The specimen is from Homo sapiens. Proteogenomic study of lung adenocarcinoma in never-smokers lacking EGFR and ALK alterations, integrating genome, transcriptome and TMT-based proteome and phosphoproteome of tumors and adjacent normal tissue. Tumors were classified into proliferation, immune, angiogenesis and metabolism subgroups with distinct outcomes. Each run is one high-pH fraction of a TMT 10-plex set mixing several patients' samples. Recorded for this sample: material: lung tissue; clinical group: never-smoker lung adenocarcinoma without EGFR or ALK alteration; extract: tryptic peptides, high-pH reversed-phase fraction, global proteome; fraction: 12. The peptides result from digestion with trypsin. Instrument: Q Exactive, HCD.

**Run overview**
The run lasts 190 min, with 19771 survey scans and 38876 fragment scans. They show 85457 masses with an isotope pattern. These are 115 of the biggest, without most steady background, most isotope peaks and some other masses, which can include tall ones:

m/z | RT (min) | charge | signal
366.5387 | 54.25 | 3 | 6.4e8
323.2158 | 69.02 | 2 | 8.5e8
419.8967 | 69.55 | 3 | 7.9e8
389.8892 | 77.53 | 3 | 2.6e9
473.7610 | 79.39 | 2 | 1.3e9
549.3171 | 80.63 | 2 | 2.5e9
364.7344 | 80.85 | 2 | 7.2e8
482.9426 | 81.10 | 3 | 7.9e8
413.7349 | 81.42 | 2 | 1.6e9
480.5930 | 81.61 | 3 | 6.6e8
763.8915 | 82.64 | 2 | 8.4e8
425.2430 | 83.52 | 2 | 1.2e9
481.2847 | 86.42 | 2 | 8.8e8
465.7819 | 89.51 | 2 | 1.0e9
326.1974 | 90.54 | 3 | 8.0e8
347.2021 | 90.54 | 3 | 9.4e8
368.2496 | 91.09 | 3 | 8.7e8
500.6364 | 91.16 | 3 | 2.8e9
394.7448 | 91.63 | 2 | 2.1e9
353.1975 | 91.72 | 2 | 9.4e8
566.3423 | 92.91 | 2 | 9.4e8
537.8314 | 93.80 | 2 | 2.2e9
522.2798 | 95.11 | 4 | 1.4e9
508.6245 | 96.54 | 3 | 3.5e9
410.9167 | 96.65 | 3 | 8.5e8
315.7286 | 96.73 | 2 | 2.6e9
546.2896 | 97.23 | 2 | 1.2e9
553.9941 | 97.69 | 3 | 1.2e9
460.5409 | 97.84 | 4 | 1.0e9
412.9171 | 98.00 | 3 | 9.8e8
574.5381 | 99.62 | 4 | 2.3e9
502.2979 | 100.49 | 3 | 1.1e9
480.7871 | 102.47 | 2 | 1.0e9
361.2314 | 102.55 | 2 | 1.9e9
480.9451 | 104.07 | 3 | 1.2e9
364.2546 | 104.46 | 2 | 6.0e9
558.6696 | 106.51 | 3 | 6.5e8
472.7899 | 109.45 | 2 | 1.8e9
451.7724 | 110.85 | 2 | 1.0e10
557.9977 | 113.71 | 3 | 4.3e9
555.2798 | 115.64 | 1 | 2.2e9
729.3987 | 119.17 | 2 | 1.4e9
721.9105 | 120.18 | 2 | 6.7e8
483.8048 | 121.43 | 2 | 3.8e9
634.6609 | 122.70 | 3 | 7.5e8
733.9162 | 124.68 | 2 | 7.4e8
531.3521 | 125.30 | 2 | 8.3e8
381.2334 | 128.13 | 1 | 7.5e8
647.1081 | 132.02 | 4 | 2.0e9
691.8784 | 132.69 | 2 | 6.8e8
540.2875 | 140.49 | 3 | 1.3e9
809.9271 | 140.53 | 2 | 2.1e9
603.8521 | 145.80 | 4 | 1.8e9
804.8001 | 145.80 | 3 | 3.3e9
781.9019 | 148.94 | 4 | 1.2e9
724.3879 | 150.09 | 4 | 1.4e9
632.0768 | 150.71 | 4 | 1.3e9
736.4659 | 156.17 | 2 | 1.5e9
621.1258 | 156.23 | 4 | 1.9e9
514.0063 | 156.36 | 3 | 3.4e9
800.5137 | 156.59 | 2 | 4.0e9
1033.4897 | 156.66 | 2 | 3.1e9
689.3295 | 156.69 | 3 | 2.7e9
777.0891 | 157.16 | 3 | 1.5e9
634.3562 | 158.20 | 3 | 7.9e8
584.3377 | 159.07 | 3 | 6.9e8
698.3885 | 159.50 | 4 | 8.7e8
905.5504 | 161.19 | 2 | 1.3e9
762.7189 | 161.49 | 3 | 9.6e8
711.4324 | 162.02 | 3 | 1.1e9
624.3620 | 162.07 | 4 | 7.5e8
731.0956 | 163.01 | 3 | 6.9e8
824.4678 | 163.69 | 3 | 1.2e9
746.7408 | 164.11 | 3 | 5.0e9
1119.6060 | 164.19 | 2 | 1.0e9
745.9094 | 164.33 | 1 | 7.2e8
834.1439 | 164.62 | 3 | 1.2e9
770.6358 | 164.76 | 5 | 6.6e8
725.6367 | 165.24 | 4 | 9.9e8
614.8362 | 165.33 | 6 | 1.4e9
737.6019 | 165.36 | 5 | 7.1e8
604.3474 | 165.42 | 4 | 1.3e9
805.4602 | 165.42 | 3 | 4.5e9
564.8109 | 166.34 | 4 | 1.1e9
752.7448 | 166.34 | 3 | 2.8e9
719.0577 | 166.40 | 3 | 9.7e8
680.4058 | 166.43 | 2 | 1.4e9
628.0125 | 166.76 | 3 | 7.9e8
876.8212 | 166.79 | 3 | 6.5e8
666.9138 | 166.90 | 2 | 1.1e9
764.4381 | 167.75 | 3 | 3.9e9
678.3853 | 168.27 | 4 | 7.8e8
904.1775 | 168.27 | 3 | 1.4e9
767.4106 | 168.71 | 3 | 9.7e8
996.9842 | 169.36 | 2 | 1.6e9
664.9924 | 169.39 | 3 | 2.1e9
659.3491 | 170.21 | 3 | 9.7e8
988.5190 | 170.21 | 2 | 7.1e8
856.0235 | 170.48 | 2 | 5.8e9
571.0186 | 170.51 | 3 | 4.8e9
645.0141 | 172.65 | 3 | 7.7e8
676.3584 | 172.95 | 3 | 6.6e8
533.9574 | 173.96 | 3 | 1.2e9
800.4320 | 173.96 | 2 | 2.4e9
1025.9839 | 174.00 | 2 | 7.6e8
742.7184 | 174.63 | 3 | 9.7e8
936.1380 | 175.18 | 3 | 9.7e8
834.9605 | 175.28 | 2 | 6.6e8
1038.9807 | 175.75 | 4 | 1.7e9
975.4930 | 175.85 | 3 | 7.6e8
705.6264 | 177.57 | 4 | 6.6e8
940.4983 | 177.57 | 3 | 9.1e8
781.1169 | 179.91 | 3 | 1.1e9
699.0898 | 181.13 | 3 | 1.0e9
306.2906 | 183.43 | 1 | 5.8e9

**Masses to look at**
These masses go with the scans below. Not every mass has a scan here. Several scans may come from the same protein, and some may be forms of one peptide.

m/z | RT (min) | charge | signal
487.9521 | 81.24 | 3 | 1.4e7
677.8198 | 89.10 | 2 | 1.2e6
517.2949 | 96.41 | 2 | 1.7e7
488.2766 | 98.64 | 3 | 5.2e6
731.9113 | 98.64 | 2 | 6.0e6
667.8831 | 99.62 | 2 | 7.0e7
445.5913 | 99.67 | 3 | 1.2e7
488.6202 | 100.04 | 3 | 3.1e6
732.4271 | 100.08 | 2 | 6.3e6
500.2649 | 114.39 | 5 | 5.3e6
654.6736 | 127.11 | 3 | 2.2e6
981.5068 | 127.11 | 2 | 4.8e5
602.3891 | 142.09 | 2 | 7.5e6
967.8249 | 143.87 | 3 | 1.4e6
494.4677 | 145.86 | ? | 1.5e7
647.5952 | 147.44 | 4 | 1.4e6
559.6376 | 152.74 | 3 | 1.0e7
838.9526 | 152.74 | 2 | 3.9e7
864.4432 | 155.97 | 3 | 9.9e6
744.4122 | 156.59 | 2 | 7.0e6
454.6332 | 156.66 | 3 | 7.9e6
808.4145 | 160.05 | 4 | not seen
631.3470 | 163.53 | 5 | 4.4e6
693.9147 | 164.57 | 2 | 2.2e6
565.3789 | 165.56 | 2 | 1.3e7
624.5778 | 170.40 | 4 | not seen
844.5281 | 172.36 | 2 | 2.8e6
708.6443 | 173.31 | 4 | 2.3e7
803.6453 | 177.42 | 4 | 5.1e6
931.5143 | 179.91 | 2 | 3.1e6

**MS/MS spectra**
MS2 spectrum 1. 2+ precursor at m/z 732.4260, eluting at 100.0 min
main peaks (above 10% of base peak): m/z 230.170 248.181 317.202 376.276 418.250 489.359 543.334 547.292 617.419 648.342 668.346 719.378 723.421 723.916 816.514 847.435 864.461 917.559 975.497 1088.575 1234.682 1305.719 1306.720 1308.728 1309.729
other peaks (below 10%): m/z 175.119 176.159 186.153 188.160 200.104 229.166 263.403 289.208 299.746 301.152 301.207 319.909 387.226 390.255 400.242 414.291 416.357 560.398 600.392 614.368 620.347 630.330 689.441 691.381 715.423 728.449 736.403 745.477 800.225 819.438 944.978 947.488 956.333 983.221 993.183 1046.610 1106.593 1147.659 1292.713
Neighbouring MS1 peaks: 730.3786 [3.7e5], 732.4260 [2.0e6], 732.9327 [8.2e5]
Peptide candidates:
  [TMT6plex]-STETAQQLK[TMT6plex], 0.99
From: Negative elongation factor A (NELFA, Q9H3P2)
Annotated peaks:
230.170 → intact tag
376.276 → y1
975.497 → b7
547.292 → b3
489.359 → y2
847.435 → b6
648.342 → b4
1088.575 → b8
317.202 → b1
719.378 → b5
617.419 → y3
917.559 → y6
723.916 → precursor-NH3++
816.514 → y5
723.421 → precursor-H2O++
418.250 → b2
728.449 → y4-NH3
620.347 → a4
1147.659 → y8
691.381 → a5
819.438 → a6
600.392 → y3-NH3
630.330 → b4-H2O
745.477 → y4
289.208 → a1
1046.610 → y7
200.104 → internal AQ
390.255 → a2
400.242 → b2-H2O
301.152 → internal TAQ

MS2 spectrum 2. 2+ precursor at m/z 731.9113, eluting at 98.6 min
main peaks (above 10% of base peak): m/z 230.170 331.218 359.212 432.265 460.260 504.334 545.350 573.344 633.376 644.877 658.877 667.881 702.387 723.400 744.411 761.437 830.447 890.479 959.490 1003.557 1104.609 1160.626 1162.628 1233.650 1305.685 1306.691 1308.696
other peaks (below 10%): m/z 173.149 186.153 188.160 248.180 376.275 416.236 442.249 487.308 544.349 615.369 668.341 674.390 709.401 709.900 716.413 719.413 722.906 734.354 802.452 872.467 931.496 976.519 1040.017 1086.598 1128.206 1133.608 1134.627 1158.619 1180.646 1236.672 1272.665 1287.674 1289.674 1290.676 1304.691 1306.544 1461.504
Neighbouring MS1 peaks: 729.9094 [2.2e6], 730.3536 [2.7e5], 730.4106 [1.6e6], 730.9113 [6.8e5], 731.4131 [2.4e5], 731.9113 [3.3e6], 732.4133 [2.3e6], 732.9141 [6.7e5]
Peptide candidates:
  [TMT6plex]-ETIEQEK[TMT6plex]Q, 0.99
From: Thymosin beta-4 (TMSB4X, P62328)
Annotated peaks:
230.170 → intact tag
359.212 → b1
460.260 → b2
504.334 → y2
702.387 → b4
658.877 → b7++
723.400 → precursor-NH3++
1104.609 → y7
573.344 → b3
890.479 → y5
959.490 → b6
830.447 → b5
761.437 → y4
331.218 → a1
633.376 → y3
545.350 → a3
744.411 → y4-NH3
1003.557 → y6
432.265 → a2
931.496 → a6
722.906 → precursor-H2O++
872.467 → y5-H2O
674.390 → a4
802.452 → a5
442.249 → b2-H2O
487.308 → y2-NH3
1086.598 → y7-H2O
615.369 → y3-H2O

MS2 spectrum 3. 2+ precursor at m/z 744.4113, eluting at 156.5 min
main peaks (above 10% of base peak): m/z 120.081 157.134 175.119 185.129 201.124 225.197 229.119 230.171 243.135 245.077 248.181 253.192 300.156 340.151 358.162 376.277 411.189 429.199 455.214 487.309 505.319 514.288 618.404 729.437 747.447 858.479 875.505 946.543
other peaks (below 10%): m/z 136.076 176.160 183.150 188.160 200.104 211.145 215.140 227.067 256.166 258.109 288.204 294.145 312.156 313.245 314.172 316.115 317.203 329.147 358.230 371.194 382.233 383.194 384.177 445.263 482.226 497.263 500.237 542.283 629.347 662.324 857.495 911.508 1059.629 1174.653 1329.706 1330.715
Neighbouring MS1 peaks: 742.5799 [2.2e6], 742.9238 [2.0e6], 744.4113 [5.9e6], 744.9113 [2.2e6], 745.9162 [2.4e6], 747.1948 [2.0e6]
Peptide candidates:
  ALEDLAQELEK[TMT6plex], 0.99
From: Spectrin beta chain, erythrocytic (SPTB, P11277)
Annotated peaks:
376.277 → y1
230.171 → intact tag
618.404 → y3
505.319 → y2
157.134 → a2
185.129 → b2
747.447 → y4
946.543 → y6
875.505 → y5
358.162 → internal LED
429.199 → b4
245.077 → internal ED
858.479 → y5-NH3
300.156 → internal DLA
229.119 → internal DL
243.135 → internal LE
340.151 → internal LED-H2O
411.189 → b4-H2O
729.437 → y4-H2O
201.124 → internal DL-CO
514.288 → a5
487.309 → y2-H2O
227.067 → internal ED-H2O
314.172 → b3
857.495 → y5-H2O
329.147 → internal AQE
371.194 → internal QEL
200.104 → internal AQ
542.283 → b5
1174.653 → y8
500.237 → internal QELE
1059.629 → y7
215.140 → internal LE-CO
258.109 → internal QE

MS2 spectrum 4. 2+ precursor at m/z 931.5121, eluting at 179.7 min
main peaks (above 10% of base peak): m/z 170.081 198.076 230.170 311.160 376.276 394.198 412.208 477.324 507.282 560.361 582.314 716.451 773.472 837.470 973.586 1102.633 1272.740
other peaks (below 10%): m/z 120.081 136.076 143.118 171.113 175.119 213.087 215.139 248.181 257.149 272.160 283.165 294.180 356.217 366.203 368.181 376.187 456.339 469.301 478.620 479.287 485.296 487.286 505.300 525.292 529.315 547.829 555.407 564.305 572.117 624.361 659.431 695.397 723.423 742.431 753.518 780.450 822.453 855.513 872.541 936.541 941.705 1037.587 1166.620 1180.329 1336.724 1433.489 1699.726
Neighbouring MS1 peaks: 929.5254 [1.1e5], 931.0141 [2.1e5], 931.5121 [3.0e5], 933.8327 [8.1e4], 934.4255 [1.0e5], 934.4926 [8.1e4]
Peptide candidates: none found

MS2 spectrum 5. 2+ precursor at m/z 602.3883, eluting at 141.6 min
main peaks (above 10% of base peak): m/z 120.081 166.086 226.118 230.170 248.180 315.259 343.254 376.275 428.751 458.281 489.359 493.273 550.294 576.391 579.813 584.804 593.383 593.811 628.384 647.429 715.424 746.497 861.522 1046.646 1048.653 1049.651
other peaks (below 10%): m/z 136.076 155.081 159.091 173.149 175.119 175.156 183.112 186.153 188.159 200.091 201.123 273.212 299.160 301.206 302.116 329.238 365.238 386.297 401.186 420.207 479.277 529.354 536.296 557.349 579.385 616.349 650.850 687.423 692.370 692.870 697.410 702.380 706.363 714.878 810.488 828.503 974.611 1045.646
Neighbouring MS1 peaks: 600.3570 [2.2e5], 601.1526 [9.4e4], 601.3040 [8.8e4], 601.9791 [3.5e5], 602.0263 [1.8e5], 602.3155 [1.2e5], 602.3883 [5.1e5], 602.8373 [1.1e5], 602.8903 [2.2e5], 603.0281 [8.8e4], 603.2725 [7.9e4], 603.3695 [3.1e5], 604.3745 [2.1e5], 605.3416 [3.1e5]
Peptide candidates:
  [TMT6plex]-IDVASIK[TMT6plex], 0.99
From: KRR1 small subunit processome component homolog (KRR1, Q13601)
Annotated peaks:
230.170 → intact tag
458.281 → b2
376.275 → y1
593.383 → precursor-H2O++
315.259 → a1
576.391 → y3
647.429 → y4
343.254 → b1
489.359 → y2
746.497 → y5
715.424 → b5
861.522 → y6
628.384 → b4
557.349 → b3
828.503 → b6
365.238 → y5-NH3++
687.423 → a5
810.488 → b6-H2O
697.410 → b5-H2O
529.354 → a3

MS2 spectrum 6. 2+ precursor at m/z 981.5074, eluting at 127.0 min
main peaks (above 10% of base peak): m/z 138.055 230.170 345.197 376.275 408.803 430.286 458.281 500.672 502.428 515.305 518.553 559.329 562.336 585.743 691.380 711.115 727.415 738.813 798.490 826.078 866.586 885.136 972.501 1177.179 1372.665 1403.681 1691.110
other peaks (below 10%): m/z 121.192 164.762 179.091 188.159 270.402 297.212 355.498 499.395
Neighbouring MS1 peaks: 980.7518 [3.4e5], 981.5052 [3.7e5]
Peptide candidates:
  [TMT6plex]-DLTPAVTDNDEADK[TMT6plex], 0.99
From: Selenocysteine-specific elongation factor (EEFSEC, P57772)
Annotated peaks:
376.275 → y1
559.329 → b3
345.197 → b1
230.170 → intact tag
1403.681 → y11
458.281 → b2
691.380 → y4
430.286 → a2
727.415 → b5
972.501 → precursor-H2O++
562.336 → y3

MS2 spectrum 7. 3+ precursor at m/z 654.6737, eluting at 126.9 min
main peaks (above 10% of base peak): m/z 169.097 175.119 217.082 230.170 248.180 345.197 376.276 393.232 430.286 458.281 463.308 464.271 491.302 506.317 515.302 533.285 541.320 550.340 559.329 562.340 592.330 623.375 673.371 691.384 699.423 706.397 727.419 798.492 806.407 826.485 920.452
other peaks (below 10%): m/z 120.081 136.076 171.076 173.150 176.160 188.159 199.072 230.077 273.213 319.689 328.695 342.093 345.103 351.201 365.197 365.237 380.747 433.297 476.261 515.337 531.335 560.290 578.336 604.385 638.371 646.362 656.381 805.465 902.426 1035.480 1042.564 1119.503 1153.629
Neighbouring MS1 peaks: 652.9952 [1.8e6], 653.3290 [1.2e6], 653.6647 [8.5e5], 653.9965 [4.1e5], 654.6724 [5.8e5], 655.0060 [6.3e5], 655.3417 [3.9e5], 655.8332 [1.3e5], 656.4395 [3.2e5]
Same neutral mass as scan 6, in a different charge state and at about the same time. Recurring here: scan 6's b1, b2, b3, b5, y1, y3 and y4.
Peptide candidates:
  [TMT6plex]-DLTPAVTDNDEADK[TMT6plex], 0.99
From: Selenocysteine-specific elongation factor (EEFSEC, P57772)
Annotated peaks:
230.170 → intact tag
559.329 → b3
376.276 → y1
727.419 → b5
491.302 → y2
562.340 → y3
458.281 → b2
826.485 → b6
345.197 → b1
541.320 → b3-H2O
699.423 → a5
691.384 → y4
806.407 → y5
217.082 → internal TD
798.492 → a6
430.286 → a2
673.371 → y4-H2O
169.097 → internal PA
920.452 → y6
230.077 → internal DN
1042.564 → b8
345.103 → internal DND
638.371 → b4-H2O
531.335 → a3
656.381 → b4
1035.480 → y7
199.072 → internal TD-H2O
1119.503 → y8-NH3

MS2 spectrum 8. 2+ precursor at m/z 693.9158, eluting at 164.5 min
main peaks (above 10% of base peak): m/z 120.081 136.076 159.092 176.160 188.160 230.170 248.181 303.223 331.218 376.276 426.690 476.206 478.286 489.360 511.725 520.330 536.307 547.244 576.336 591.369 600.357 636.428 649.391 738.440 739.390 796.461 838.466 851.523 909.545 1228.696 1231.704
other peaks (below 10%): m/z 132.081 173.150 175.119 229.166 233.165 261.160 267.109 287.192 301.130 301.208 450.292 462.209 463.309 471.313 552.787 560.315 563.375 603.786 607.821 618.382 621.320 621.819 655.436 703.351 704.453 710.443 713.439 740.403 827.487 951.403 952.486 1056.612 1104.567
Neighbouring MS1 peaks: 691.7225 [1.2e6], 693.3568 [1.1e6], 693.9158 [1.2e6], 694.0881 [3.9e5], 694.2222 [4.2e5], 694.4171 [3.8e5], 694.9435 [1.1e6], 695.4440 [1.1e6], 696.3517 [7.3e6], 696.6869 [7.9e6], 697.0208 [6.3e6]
Peptide candidates:
  [TMT6plex]-TFLFIC[Carbamidomethyl]K[TMT6plex], 0.99
From: C-type lectin domain family 4 member K (CD207, Q9UJ71)
Annotated peaks:
230.170 → intact tag
376.276 → y1
591.369 → b3
536.307 → y2
120.081 → F immonium
738.440 → b4
478.286 → b2
331.218 → b1
796.461 → y4
649.391 → y3
909.545 → y5
851.523 → b5
303.223 → a1
1056.612 → y6
450.292 → a2
563.375 → a3
710.443 → a4

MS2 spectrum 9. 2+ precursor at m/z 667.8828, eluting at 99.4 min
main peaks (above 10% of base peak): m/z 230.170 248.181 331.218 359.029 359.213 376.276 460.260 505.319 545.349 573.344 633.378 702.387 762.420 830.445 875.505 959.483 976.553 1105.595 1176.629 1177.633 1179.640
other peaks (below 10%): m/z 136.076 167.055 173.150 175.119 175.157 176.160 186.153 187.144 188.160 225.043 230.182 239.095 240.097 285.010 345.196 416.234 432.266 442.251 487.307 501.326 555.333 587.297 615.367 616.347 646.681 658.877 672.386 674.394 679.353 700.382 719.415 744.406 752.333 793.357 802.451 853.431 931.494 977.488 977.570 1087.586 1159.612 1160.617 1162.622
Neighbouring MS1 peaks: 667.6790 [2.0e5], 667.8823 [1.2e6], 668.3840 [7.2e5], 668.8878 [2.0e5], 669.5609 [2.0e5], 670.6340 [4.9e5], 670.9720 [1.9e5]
Compared with scan 2, the neutral mass is about 128.06 Da lighter. Shared peaks include that scan's b1, b2, b3, b4, b5 and b6. Shifted by that mass: that scan's y2 to 376.276 (y1 here), y3 to 505.319 (y2 here), y4 to 633.378 (y3 here), y5 to 762.420 (y4 here), y6 to 875.505 (y5 here).
Peptide candidates:
  [TMT6plex]-ETIEQEK[TMT6plex], 0.99
From: Thymosin beta-4 (TMSB4X, P62328) (or a close relative)
Annotated peaks:
230.170 → intact tag
359.213 → b1
376.276 → y1
702.387 → b4
460.260 → b2
976.553 → y6
762.420 → y4
633.378 → y3
830.445 → b5
331.218 → a1
573.344 → b3
505.319 → y2
959.483 → b6
875.505 → y5
545.349 → a3
658.877 → precursor-H2O++
802.451 → a5
432.266 → a2
616.347 → y3-NH3
442.251 → b2-H2O
744.406 → y4-H2O
674.394 → a4
555.333 → b3-H2O
487.307 → y2-H2O
931.494 → a6
615.367 → y3-H2O

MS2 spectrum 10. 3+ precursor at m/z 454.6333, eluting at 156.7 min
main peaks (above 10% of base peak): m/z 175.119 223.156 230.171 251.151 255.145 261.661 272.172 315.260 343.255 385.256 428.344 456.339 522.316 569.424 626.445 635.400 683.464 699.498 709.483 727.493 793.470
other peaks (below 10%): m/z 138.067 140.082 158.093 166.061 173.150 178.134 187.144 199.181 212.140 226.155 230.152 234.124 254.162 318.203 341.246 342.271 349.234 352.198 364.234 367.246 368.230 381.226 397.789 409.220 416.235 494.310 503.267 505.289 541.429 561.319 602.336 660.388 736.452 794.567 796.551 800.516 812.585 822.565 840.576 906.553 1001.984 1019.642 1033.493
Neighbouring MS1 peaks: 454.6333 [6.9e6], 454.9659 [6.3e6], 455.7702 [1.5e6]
Peptide candidates:
  [TMT6plex]-LLLGTLHLPR, 0.99
From: Negative elongation factor A (NELFA, Q9H3P2)
Annotated peaks:
456.339 → b2
343.255 → b1
522.316 → y4
272.172 → y2
626.445 → b4
385.256 → y3
175.119 → y1
569.424 → b3
251.151 → internal LH
727.493 → b5
230.171 → intact tag
261.661 → y4++
255.145 → y2-NH3
223.156 → internal LH-CO
315.260 → a1
709.483 → b5-H2O
699.498 → a5
635.400 → y5
428.344 → a2
793.470 → y7
840.576 → b6
822.565 → b6-H2O
158.093 → y1-NH3
368.230 → y3-NH3
541.429 → a3
364.234 → internal LHL
736.452 → y6
906.553 → y8
812.585 → a6
254.162 → y2-H2O
409.220 → internal GTLH
505.289 → y4-NH3
318.203 → y5++
1019.642 → y9
367.246 → y3-H2O
352.198 → internal TLH
Apparently also in the isolation window: [TMT6plex]-ADSVVVLLC[Carbamidomethyl]R, 3+, precursor 454.27. Ions: b2 416.235, b3 503.267, y4 561.319, b4 602.336, y5 660.388

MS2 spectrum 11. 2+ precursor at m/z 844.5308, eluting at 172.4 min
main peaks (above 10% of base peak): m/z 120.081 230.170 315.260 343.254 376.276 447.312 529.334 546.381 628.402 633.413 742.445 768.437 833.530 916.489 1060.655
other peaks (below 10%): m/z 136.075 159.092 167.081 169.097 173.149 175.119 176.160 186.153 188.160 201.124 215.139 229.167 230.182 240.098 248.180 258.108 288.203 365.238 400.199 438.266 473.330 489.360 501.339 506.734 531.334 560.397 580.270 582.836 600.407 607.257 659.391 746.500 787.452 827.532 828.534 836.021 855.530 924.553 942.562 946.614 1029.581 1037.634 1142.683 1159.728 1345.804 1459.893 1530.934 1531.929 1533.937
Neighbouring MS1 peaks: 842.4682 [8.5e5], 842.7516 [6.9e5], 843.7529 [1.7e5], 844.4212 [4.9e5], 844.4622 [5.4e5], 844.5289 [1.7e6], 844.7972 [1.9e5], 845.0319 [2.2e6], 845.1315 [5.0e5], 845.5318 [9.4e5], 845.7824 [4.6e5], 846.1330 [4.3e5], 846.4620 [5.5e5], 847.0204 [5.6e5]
Peptide candidates:
  [TMT6plex]-IWVNISLSGIK[TMT6plex], 0.99
From: Disabled homolog 2 (DAB2, P98082)
Annotated peaks:
230.170 → intact tag
343.254 → b1
376.276 → y1
529.334 → b2
315.260 → a1
742.445 → b4
833.530 → y6
633.413 → y4
628.402 → b3
546.381 → y3
1060.655 → y8
855.530 → b5
489.360 → y2
1159.728 → y9
159.092 → W immonium
746.500 → y5
942.562 → b6
946.614 → y7
1345.804 → y10
600.407 → a3
501.339 → a2
1142.683 → b8
400.199 → internal WVN
827.532 → a5
924.553 → b6-H2O
1037.634 → b7-H2O
365.238 → y5-NH3++
201.124 → internal IS
836.021 → precursor-NH3++

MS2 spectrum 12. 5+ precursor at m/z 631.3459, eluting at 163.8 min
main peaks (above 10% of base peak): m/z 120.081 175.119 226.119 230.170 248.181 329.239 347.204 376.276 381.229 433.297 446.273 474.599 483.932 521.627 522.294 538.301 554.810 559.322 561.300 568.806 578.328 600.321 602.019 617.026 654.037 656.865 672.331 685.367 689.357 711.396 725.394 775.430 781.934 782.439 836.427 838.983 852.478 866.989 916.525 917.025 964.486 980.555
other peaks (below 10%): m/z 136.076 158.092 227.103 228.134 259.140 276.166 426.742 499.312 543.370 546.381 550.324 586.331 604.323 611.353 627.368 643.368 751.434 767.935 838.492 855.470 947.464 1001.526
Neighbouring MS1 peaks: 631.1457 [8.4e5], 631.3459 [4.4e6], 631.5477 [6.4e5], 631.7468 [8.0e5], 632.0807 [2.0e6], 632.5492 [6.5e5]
Peptide candidates:
  [TMT6plex]-VHTAFERELHLLGVQVQQFQDVATR selected as M+2, 0.95
From: Spectrin beta chain, erythrocytic (SPTB, P11277)
Annotated peaks:
725.394 → b10++
578.328 → b13+++
483.932 → b10+++
120.081 → F immonium
561.300 → y5
446.273 → y4
656.865 → b9++
689.357 → y6
866.989 → b13++
836.427 → y7
230.170 → intact tag
175.119 → y1
782.439 → b11++ M+1
917.025 → b14++ M+1
781.934 → b11++
347.204 → y3
521.627 → b11+++
916.525 → b14++
672.331 → y6-NH3
980.555 → b15++
654.037 → b15+++
329.239 → b1
559.322 → b12+++
600.321 → b8++
964.486 → y8
228.134 → internal VQ
259.140 → y2-NH3
947.464 → y8-NH3
611.353 → b14+++
276.166 → y2
158.092 → y1-NH3

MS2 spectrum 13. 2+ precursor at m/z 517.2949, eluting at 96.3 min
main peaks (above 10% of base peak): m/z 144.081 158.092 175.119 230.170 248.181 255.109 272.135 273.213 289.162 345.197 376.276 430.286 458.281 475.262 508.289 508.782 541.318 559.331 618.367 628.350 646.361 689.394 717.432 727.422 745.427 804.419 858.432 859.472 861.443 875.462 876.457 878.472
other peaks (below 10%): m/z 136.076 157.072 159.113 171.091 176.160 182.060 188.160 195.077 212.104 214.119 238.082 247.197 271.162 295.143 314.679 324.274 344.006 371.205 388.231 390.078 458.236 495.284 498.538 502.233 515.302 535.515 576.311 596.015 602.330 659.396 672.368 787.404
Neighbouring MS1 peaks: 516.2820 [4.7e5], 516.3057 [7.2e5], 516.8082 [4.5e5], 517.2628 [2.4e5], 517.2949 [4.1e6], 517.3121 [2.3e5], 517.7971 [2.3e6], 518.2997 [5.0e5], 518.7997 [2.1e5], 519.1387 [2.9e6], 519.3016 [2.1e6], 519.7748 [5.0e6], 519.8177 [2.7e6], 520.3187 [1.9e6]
Peptide candidates:
  [TMT6plex]-DLTSVNR, 0.99
From: Spectrin beta chain, erythrocytic (SPTB, P11277)
Annotated peaks:
646.361 → b4
689.394 → y6
175.119 → y1
345.197 → b1
230.170 → intact tag
559.331 → b3
628.350 → b4-H2O
272.135 → y2-NH3
458.281 → b2
508.782 → precursor-NH3++
745.427 → b5
158.092 → y1-NH3
618.367 → a4
475.262 → y4
430.286 → a2
859.472 → b6
541.318 → b3-H2O
717.432 → a5
508.289 → precursor-H2O++
289.162 → y2
727.422 → b5-H2O
672.368 → y6-NH3
576.311 → y5
214.119 → internal VN
388.231 → y3
371.205 → y3-NH3
458.236 → y4-NH3

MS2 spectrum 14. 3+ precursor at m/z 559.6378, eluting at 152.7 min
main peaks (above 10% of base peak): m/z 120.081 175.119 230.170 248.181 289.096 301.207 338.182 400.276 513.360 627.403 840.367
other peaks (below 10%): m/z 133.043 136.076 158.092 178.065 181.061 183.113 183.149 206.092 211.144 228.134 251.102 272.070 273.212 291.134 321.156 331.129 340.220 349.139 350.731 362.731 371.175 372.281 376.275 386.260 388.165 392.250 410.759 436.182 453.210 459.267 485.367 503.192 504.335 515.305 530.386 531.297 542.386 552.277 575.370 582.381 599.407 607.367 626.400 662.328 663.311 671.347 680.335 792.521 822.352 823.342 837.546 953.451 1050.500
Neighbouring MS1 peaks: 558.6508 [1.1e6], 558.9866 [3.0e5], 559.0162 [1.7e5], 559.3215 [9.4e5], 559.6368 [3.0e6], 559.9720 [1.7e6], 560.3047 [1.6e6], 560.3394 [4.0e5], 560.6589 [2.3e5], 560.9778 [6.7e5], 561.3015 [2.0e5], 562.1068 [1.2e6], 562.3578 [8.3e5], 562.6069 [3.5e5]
Peptide candidates:
  [TMT6plex]-AVLNPLC[Carbamidomethyl]QVDYR, 0.99
From: Protein transport protein Sec23B (SEC23B, Q15437) (or a close relative)
Annotated peaks:
627.403 → b4
338.182 → y2
400.276 → b2
513.360 → b3
840.367 → y6
230.170 → intact tag
301.207 → b1
175.119 → y1
289.096 → internal C[Carbamidomethyl]Q
599.407 → a4
183.149 → internal PL-CO
372.281 → a2
680.335 → y5
136.076 → Y immonium
273.212 → a1
321.156 → y2-NH3
453.210 → y3
133.043 → C(cam) immonium
953.451 → y7
552.277 → y4
158.092 → y1-NH3
485.367 → a3
823.342 → y6-NH3
1050.500 → y8
228.134 → internal LN
503.192 → internal C[Carbamidomethyl]QVD
663.311 → y5-NH3
388.165 → internal C[Carbamidomethyl]QV
211.144 → internal PL
662.328 → y5-H2O
822.352 → y6-H2O
371.175 → internal PLC[Carbamidomethyl]
837.546 → b6
436.182 → y3-NH3

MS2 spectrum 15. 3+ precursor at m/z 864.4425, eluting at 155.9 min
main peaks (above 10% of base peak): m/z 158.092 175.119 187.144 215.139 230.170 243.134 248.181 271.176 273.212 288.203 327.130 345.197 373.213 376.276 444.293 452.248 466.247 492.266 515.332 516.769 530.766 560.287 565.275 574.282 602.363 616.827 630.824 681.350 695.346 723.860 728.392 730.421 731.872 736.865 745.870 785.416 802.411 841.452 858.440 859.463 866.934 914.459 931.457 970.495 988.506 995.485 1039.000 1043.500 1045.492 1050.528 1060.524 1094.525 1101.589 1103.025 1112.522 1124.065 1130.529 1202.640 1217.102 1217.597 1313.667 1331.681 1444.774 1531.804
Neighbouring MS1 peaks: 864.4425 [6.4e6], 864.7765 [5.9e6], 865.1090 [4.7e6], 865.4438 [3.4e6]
Peptide candidates:
  [TMT6plex]-DFPRGEESLETLEEQSAGVIR, 0.99
From: Nesprin-3 (SYNE3, Q6ZMZ3)
Annotated peaks:
1124.065 → y20++
859.463 → y8
175.119 → y1
695.346 → b10++
988.506 → y9
745.870 → b11++
730.421 → y7
345.197 → b1
1202.640 → y11
866.934 → b13++
230.170 → intact tag
736.865 → b11-H2O++
602.363 → y6
1101.589 → y10
858.440 → precursor-H2O+++
802.411 → b12++
492.266 → b2
931.457 → b14++
530.766 → b7++
630.824 → b9++
1103.025 → b18++
444.293 → y4
914.459 → b6-NH3
574.282 → b8++
1331.681 → y12
1130.529 → b8-NH3
515.332 → y5
373.213 → b4++
271.176 → y2-NH3
1531.804 → y14
215.139 → internal TL
466.247 → b6++
187.144 → internal TL-CO
970.495 → y9-H2O
243.134 → internal LE
728.392 → b4-NH3
841.452 → y8-H2O
1060.524 → b7
1313.667 → y12-H2O
288.203 → y2
785.416 → b5-NH3
995.485 → b15++
1039.000 → b16++
1043.500 → b7-NH3
565.275 → b8-H2O++
1094.525 → b18-NH3++
1050.528 → y19++
158.092 → y1-NH3
1444.774 → y13

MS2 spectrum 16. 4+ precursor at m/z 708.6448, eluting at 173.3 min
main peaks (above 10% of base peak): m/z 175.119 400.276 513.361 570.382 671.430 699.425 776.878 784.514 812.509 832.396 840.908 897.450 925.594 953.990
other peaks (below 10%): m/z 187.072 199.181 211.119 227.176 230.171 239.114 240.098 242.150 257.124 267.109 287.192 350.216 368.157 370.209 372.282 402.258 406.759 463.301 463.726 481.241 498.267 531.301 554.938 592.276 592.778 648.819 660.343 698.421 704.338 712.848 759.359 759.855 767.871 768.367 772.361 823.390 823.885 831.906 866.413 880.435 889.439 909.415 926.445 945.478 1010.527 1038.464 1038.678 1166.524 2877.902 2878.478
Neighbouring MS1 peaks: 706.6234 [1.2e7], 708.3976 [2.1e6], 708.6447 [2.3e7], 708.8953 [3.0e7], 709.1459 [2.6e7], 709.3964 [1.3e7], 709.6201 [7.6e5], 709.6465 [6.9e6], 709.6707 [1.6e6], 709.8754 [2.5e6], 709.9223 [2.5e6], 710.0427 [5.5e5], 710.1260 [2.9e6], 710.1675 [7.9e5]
Peptide candidates:
  [TMT6plex]-GLLGELILLQQQIQEHEEEARR, 0.99
From: Isoform 2 of Dynamin-like GTPase OPA1, mitochondrial (OPA1, O60313-2) (or a close relative)
Annotated peaks:
699.425 → b5
812.509 → b6
925.594 → b7
897.450 → y14++
953.990 → y15++
175.119 → y1
570.382 → b4
671.430 → a5
832.396 → y13-NH3++
840.908 → y13++
513.361 → b3
776.878 → y12++
400.276 → b2
784.514 → a6
768.367 → y12-NH3++
199.181 → internal LL-CO
1038.678 → b8
712.848 → y11++
831.906 → y13-H2O++
1010.527 → y16++
402.258 → y3
239.114 → internal EH-CO
372.282 → a2
945.478 → y15-NH3++
257.124 → internal QQ
648.819 → y10++
187.072 → internal GE
909.415 → y7-NH3
230.171 → intact tag
660.343 → y5
287.192 → b1
242.150 → internal LQ
463.726 → y7++
227.176 → internal LL
531.301 → y4
772.361 → y6-NH3
1166.524 → y9-NH3
926.445 → y7
704.338 → y11-NH3++
1038.464 → y8-NH3
592.778 → y9++ M+1
592.276 → y9++
370.209 → internal LQQ
498.267 → internal LQQQ
267.109 → internal EH
767.871 → y12-H2O++

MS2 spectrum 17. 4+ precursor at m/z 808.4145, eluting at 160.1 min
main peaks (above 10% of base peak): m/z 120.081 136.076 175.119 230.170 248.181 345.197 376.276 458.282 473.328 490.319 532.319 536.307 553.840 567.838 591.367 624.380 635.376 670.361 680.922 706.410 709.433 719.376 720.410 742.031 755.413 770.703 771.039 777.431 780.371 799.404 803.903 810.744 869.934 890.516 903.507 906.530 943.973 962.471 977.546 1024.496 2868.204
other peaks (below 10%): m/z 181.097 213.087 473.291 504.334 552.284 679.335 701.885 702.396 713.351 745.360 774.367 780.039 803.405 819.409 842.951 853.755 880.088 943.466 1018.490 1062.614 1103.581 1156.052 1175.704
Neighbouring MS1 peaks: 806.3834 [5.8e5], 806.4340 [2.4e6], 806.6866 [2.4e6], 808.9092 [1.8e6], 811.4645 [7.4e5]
Peptide candidates:
  [TMT6plex]-DLPDEVRERWETFC[Carbamidomethyl]TSSLGETNK[TMT6plex] selected as M+3, 0.90
From: Serine/threonine-protein phosphatase 6 regulatory subunit 3 (PPP6R3, Q5H9R7)
Annotated peaks:
230.170 → intact tag
777.431 → y5
376.276 → y1
591.367 → y3
670.361 → b4
490.319 → y2
345.197 → b1
120.081 → F immonium
799.404 → b5
458.282 → b2
780.371 → b17+++ M+1
890.516 → y6
943.973 → b13-NH3++ M+1
869.934 → b12-NH3++
720.410 → y4
977.546 → y7
803.405 → precursor-NH3++++
702.396 → y4-H2O
552.284 → b11+++
943.466 → b13-NH3++
780.039 → b17+++
819.409 → b11-NH3++
213.087 → internal PD
473.291 → y2-NH3

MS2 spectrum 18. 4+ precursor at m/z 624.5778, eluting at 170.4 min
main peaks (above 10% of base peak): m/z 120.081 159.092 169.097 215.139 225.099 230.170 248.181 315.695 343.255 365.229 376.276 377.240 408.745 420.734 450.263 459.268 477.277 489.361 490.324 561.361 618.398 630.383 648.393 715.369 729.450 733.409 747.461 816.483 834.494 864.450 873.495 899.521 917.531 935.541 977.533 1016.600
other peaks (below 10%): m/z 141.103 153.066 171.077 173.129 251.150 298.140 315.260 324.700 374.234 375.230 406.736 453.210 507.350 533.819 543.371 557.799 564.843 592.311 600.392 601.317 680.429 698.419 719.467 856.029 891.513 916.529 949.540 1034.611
Peptide candidates:
  [TMT6plex]-LFQDMLHSIDWM[Oxidation]DEIK[TMT6plex], 0.90
From: Spectrin beta chain, erythrocytic (SPTB, P11277)
Annotated peaks:
733.409 → b4
376.276 → y1
489.361 → y2
230.170 → intact tag
864.450 → b5
490.324 → b2
977.533 → b6
343.255 → b1
159.092 → W immonium
120.081 → F immonium
618.398 → y3
715.369 → b10++
557.799 → b7++
453.210 → internal HSID
315.260 → a1
601.317 → b8++
949.540 → a6
592.311 → b8-H2O++
600.392 → y3-H2O

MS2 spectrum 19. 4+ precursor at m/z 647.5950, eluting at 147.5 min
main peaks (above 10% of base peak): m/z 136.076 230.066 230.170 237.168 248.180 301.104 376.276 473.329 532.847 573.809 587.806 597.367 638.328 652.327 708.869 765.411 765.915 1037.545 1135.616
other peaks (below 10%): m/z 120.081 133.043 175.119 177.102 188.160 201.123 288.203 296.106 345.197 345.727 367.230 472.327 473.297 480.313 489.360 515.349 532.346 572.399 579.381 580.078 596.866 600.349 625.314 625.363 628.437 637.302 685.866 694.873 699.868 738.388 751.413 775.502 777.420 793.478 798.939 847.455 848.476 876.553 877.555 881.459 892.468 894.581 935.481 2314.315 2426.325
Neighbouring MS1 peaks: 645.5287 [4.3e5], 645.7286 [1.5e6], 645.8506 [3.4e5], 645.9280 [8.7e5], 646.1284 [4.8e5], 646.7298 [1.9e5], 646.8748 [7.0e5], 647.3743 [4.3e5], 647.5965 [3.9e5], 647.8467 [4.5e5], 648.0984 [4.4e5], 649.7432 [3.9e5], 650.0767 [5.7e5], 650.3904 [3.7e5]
Peptide candidates:
  [TMT6plex]-HLVVDEDHELIYC[Carbamidomethyl]YVPK[TMT6plex], 0.99
From: Carbohydrate sulfotransferase 11 (CHST11, Q9NPF2)
Annotated peaks:
473.329 → y2
652.327 → b9++
230.170 → intact tag
708.869 → b10++
376.276 → y1
136.076 → Y immonium
587.806 → b8++
1037.545 → b7
765.915 → b11++ M+1
765.411 → b11++
237.168 → y2++
480.313 → b2
579.381 → b3
793.478 → b5
367.230 → b1
133.043 → C(cam) immonium
572.399 → y3
699.868 → b10-H2O++

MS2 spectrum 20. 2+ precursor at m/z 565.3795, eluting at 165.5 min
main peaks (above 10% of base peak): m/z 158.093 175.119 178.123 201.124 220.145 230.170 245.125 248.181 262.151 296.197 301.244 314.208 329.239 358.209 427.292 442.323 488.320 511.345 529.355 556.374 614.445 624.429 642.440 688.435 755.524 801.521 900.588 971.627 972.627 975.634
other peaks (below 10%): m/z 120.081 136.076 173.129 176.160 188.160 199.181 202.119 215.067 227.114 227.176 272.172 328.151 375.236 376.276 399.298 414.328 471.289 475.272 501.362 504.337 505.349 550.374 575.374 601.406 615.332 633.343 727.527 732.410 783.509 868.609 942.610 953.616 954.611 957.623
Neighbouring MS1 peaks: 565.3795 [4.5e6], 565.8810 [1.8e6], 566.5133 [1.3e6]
Peptide candidates:
  [TMT6plex]-VLSILISR, 0.99
From: Serine/threonine-protein phosphatase 6 regulatory subunit 3 (PPP6R3, Q5H9R7)
Annotated peaks:
230.170 → intact tag
642.440 → b4
755.524 → b5
529.355 → b3
175.119 → y1
801.521 → y7
329.239 → b1
301.244 → a1
442.323 → b2
624.429 → b4-H2O
245.125 → y2-NH3
688.435 → y6
314.208 → internal LSI
556.374 → precursor-H2O++
158.093 → y1-NH3
511.345 → b3-H2O
262.151 → y2
201.124 → internal LS
296.197 → internal LSI-H2O
614.445 → a4
488.320 → y4
427.292 → internal LSIL
358.209 → y3-NH3
868.609 → b6
227.176 → internal IL
601.406 → y5
375.236 → y3
199.181 → internal IL-CO
783.509 → y7-H2O
471.289 → y4-NH3
727.527 → a5
173.129 → internal LS-CO
501.362 → a3
414.328 → a2

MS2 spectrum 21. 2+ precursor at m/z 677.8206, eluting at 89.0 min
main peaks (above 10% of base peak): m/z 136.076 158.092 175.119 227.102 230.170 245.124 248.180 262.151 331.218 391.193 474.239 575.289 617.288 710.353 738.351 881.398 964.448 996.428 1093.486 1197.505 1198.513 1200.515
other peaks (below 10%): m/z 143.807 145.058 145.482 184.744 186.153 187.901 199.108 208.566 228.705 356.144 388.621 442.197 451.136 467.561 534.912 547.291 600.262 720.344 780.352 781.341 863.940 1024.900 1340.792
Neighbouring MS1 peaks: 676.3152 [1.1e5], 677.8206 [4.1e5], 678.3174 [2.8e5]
Peptide candidates:
  [TMT6plex]-EDTYPEESR, 0.99
From: Zinc finger CCCH domain-containing protein 13 (ZC3H13, Q5T200)
Annotated peaks:
262.151 → y2
881.398 → y7
738.351 → b4
230.170 → intact tag
474.239 → b2
175.119 → y1
575.289 → b3
710.353 → a4
158.092 → y1-NH3
617.288 → y5
996.428 → y8
227.102 → internal PE
391.193 → y3
964.448 → b6
1093.486 → b7
331.218 → a1
245.124 → y2-NH3
136.076 → Y immonium
600.262 → y5-NH3
356.144 → internal PEE
780.352 → y6
547.291 → a3
199.108 → internal PE-CO
720.344 → b4-H2O

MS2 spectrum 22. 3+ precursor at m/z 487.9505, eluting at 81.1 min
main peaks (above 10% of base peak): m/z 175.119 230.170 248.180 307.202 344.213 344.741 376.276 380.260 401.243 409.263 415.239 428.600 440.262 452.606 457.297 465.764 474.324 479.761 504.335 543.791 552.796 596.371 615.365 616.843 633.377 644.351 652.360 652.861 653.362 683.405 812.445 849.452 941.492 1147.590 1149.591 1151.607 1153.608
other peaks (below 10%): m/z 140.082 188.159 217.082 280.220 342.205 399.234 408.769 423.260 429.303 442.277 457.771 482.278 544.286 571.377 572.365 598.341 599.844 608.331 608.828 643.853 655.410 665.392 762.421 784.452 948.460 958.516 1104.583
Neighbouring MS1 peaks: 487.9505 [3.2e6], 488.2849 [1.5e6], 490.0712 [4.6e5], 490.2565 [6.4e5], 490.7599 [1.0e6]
Peptide candidates:
  [TMT6plex]-NLRSEEQK[TMT6plex], 0.99
From: Protein LYRIC (MTDH, Q86UE4)
Annotated peaks:
230.170 → intact tag
376.276 → y1
344.213 → b1
504.335 → y2
457.297 → b2
596.371 → b3-NH3
683.405 → b4-NH3
849.452 → y5
812.445 → b5-NH3
479.761 → b6++
633.377 → y3
307.202 → b3++
415.239 → b5++
543.791 → b7++
941.492 → b6-NH3
615.365 → y3-H2O
429.303 → a2
762.421 → y4
958.516 → b6
342.205 → b4-NH3++
482.278 → precursor-NH3+++

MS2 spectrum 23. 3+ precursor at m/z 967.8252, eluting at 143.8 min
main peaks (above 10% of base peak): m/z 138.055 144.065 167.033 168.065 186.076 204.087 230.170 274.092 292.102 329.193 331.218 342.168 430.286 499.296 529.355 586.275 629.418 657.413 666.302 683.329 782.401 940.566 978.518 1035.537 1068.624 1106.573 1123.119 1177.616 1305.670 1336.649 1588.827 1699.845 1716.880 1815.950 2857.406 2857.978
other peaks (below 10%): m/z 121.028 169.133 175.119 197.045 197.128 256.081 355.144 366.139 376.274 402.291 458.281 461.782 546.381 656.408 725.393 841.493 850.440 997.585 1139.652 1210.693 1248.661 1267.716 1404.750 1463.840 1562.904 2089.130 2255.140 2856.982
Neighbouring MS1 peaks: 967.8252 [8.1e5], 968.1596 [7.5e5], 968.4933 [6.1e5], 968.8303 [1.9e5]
Peptide candidates:
  [TMT6plex]-TVVQPSVGAAAGPVVPPC[Carbamidomethyl]PGR with O-linked sugar of composition HexNAc1Hex1NeuAc1 (+656.228 Da) (unlocalised), 0.90
From: Alpha-2-HS-glycoprotein (AHSG, P02765)
Annotated peaks:
657.413 → b4
683.329 → y6
1588.827 → y17
529.355 → b3
1123.119 → Y0++
430.286 → b2
204.087 → HexNAc oxonium
274.092 → NeuAc-H2O oxonium
186.076 → HexNAc-H2O oxonium
978.518 → y9
782.401 → y7
138.055 → HexNAc fragment oxonium
230.170 → intact tag
1035.537 → y10
1305.670 → y14
666.302 → y6-NH3
1068.624 → b9
144.065 → HexNAc fragment oxonium
331.218 → b1
342.168 → y6++
1177.616 → y12
329.193 → y3
1815.950 → y19
1716.880 → y18
1106.573 → y11
168.065 → HexNAc-2H2O oxonium
940.566 → b7
586.275 → y5
292.102 → NeuAc oxonium
1699.845 → y18-NH3
629.418 → a4
366.139 → HexHexNAc oxonium
1210.693 → b11
841.493 → b6
197.128 → internal PV
402.291 → a2
1139.652 → b10
1463.840 → b14
1267.716 → b12
997.585 → b8
1562.904 → b15
355.144 → internal PPC[Carbamidomethyl]
1404.750 → y15
169.133 → internal PV-CO
1248.661 → y13
175.119 → y1
850.440 → y18-NH3++

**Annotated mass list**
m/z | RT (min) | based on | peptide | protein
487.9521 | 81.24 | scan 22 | [TMT6plex]-NLRSEEQK[TMT6plex] | MTDH
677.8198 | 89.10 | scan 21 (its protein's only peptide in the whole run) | [TMT6plex]-EDTYPEESR | ZC3H13 (rests on one peptide)
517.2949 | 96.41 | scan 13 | [TMT6plex]-DLTSVNR | SPTB
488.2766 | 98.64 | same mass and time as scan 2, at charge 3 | [TMT6plex]-ETIEQEK[TMT6plex]Q | TMSB4X
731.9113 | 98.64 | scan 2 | [TMT6plex]-ETIEQEK[TMT6plex]Q | TMSB4X
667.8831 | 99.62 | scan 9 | [TMT6plex]-ETIEQEK[TMT6plex] | TMSB4X (or a close relative)
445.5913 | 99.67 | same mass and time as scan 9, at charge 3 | [TMT6plex]-ETIEQEK[TMT6plex] | TMSB4X (or a close relative)
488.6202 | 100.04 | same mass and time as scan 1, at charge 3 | [TMT6plex]-STETAQQLK[TMT6plex] | NELFA
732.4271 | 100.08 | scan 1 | [TMT6plex]-STETAQQLK[TMT6plex] | NELFA
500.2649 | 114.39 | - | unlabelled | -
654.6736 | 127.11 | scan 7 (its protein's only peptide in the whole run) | [TMT6plex]-DLTPAVTDNDEADK[TMT6plex] | EEFSEC (rests on one peptide)
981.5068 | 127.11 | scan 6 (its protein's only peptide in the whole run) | [TMT6plex]-DLTPAVTDNDEADK[TMT6plex] | EEFSEC (rests on one peptide)
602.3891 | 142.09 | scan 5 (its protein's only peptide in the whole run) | [TMT6plex]-IDVASIK[TMT6plex] | KRR1 (rests on one peptide)
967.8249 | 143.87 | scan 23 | [TMT6plex]-TVVQPSVGAAAGPVVPPC[Carbamidomethyl]PGR with O-linked sugar of composition HexNAc1Hex1NeuAc1 (+656.228 Da); the site is not settled | AHSG
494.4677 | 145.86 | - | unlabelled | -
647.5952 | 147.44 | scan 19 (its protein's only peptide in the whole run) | [TMT6plex]-HLVVDEDHELIYC[Carbamidomethyl]YVPK[TMT6plex] | CHST11 (rests on one peptide)
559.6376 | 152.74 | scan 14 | [TMT6plex]-AVLNPLC[Carbamidomethyl]QVDYR | SEC23B (or a close relative)
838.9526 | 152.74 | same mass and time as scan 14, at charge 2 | [TMT6plex]-AVLNPLC[Carbamidomethyl]QVDYR | SEC23B (or a close relative)
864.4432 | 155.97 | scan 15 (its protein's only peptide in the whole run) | [TMT6plex]-DFPRGEESLETLEEQSAGVIR | SYNE3 (rests on one peptide)
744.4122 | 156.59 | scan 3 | ALEDLAQELEK[TMT6plex] | SPTB
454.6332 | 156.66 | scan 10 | [TMT6plex]-LLLGTLHLPR | NELFA
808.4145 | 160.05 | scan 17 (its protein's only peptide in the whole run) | [TMT6plex]-DLPDEVRERWETFC[Carbamidomethyl]TSSLGETNK[TMT6plex] selected as M+3 | PPP6R3 (rests on one peptide)
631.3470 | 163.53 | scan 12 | [TMT6plex]-VHTAFERELHLLGVQVQQFQDVATR selected as M+2 | SPTB
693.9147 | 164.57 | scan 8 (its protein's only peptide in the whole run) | [TMT6plex]-TFLFIC[Carbamidomethyl]K[TMT6plex] | CD207 (rests on one peptide)
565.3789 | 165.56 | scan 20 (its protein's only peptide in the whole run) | [TMT6plex]-VLSILISR | PPP6R3 (rests on one peptide)
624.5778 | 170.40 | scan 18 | [TMT6plex]-LFQDMLHSIDWM[Oxidation]DEIK[TMT6plex] | SPTB
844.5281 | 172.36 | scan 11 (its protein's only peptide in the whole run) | [TMT6plex]-IWVNISLSGIK[TMT6plex] | DAB2 (rests on one peptide)
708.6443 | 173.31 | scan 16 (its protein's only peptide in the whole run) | [TMT6plex]-GLLGELILLQQQIQEHEEEARR | OPA1 (or a close relative) (rests on one peptide)
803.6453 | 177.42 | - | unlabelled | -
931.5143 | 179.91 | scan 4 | unlabelled | -

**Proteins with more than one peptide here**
- Scans 1 and 10: 2 peptides of Negative elongation factor A (NELFA, Q9H3P2). These scans cover residues 56-65 and 182-190 of its 528 residues.
- Scans 2 and 9: 2 peptides of Thymosin beta-4 (TMSB4X, P62328). These scans cover residues 33-40 of its 44 residues. 1 of the peptides could also come from a close relative.
- Scans 3, 12, 13 and 18: 4 peptides of Spectrin beta chain, erythrocytic (SPTB, P11277). These scans cover residues 480-490, 533-548, 1410-1416 and 1837-1861 of its 2137 residues.
- Scans 17 and 20: 2 peptides of Serine/threonine-protein phosphatase 6 regulatory subunit 3 (PPP6R3, Q5H9R7). These scans cover residues 127-134 and 487-509 of its 873 residues.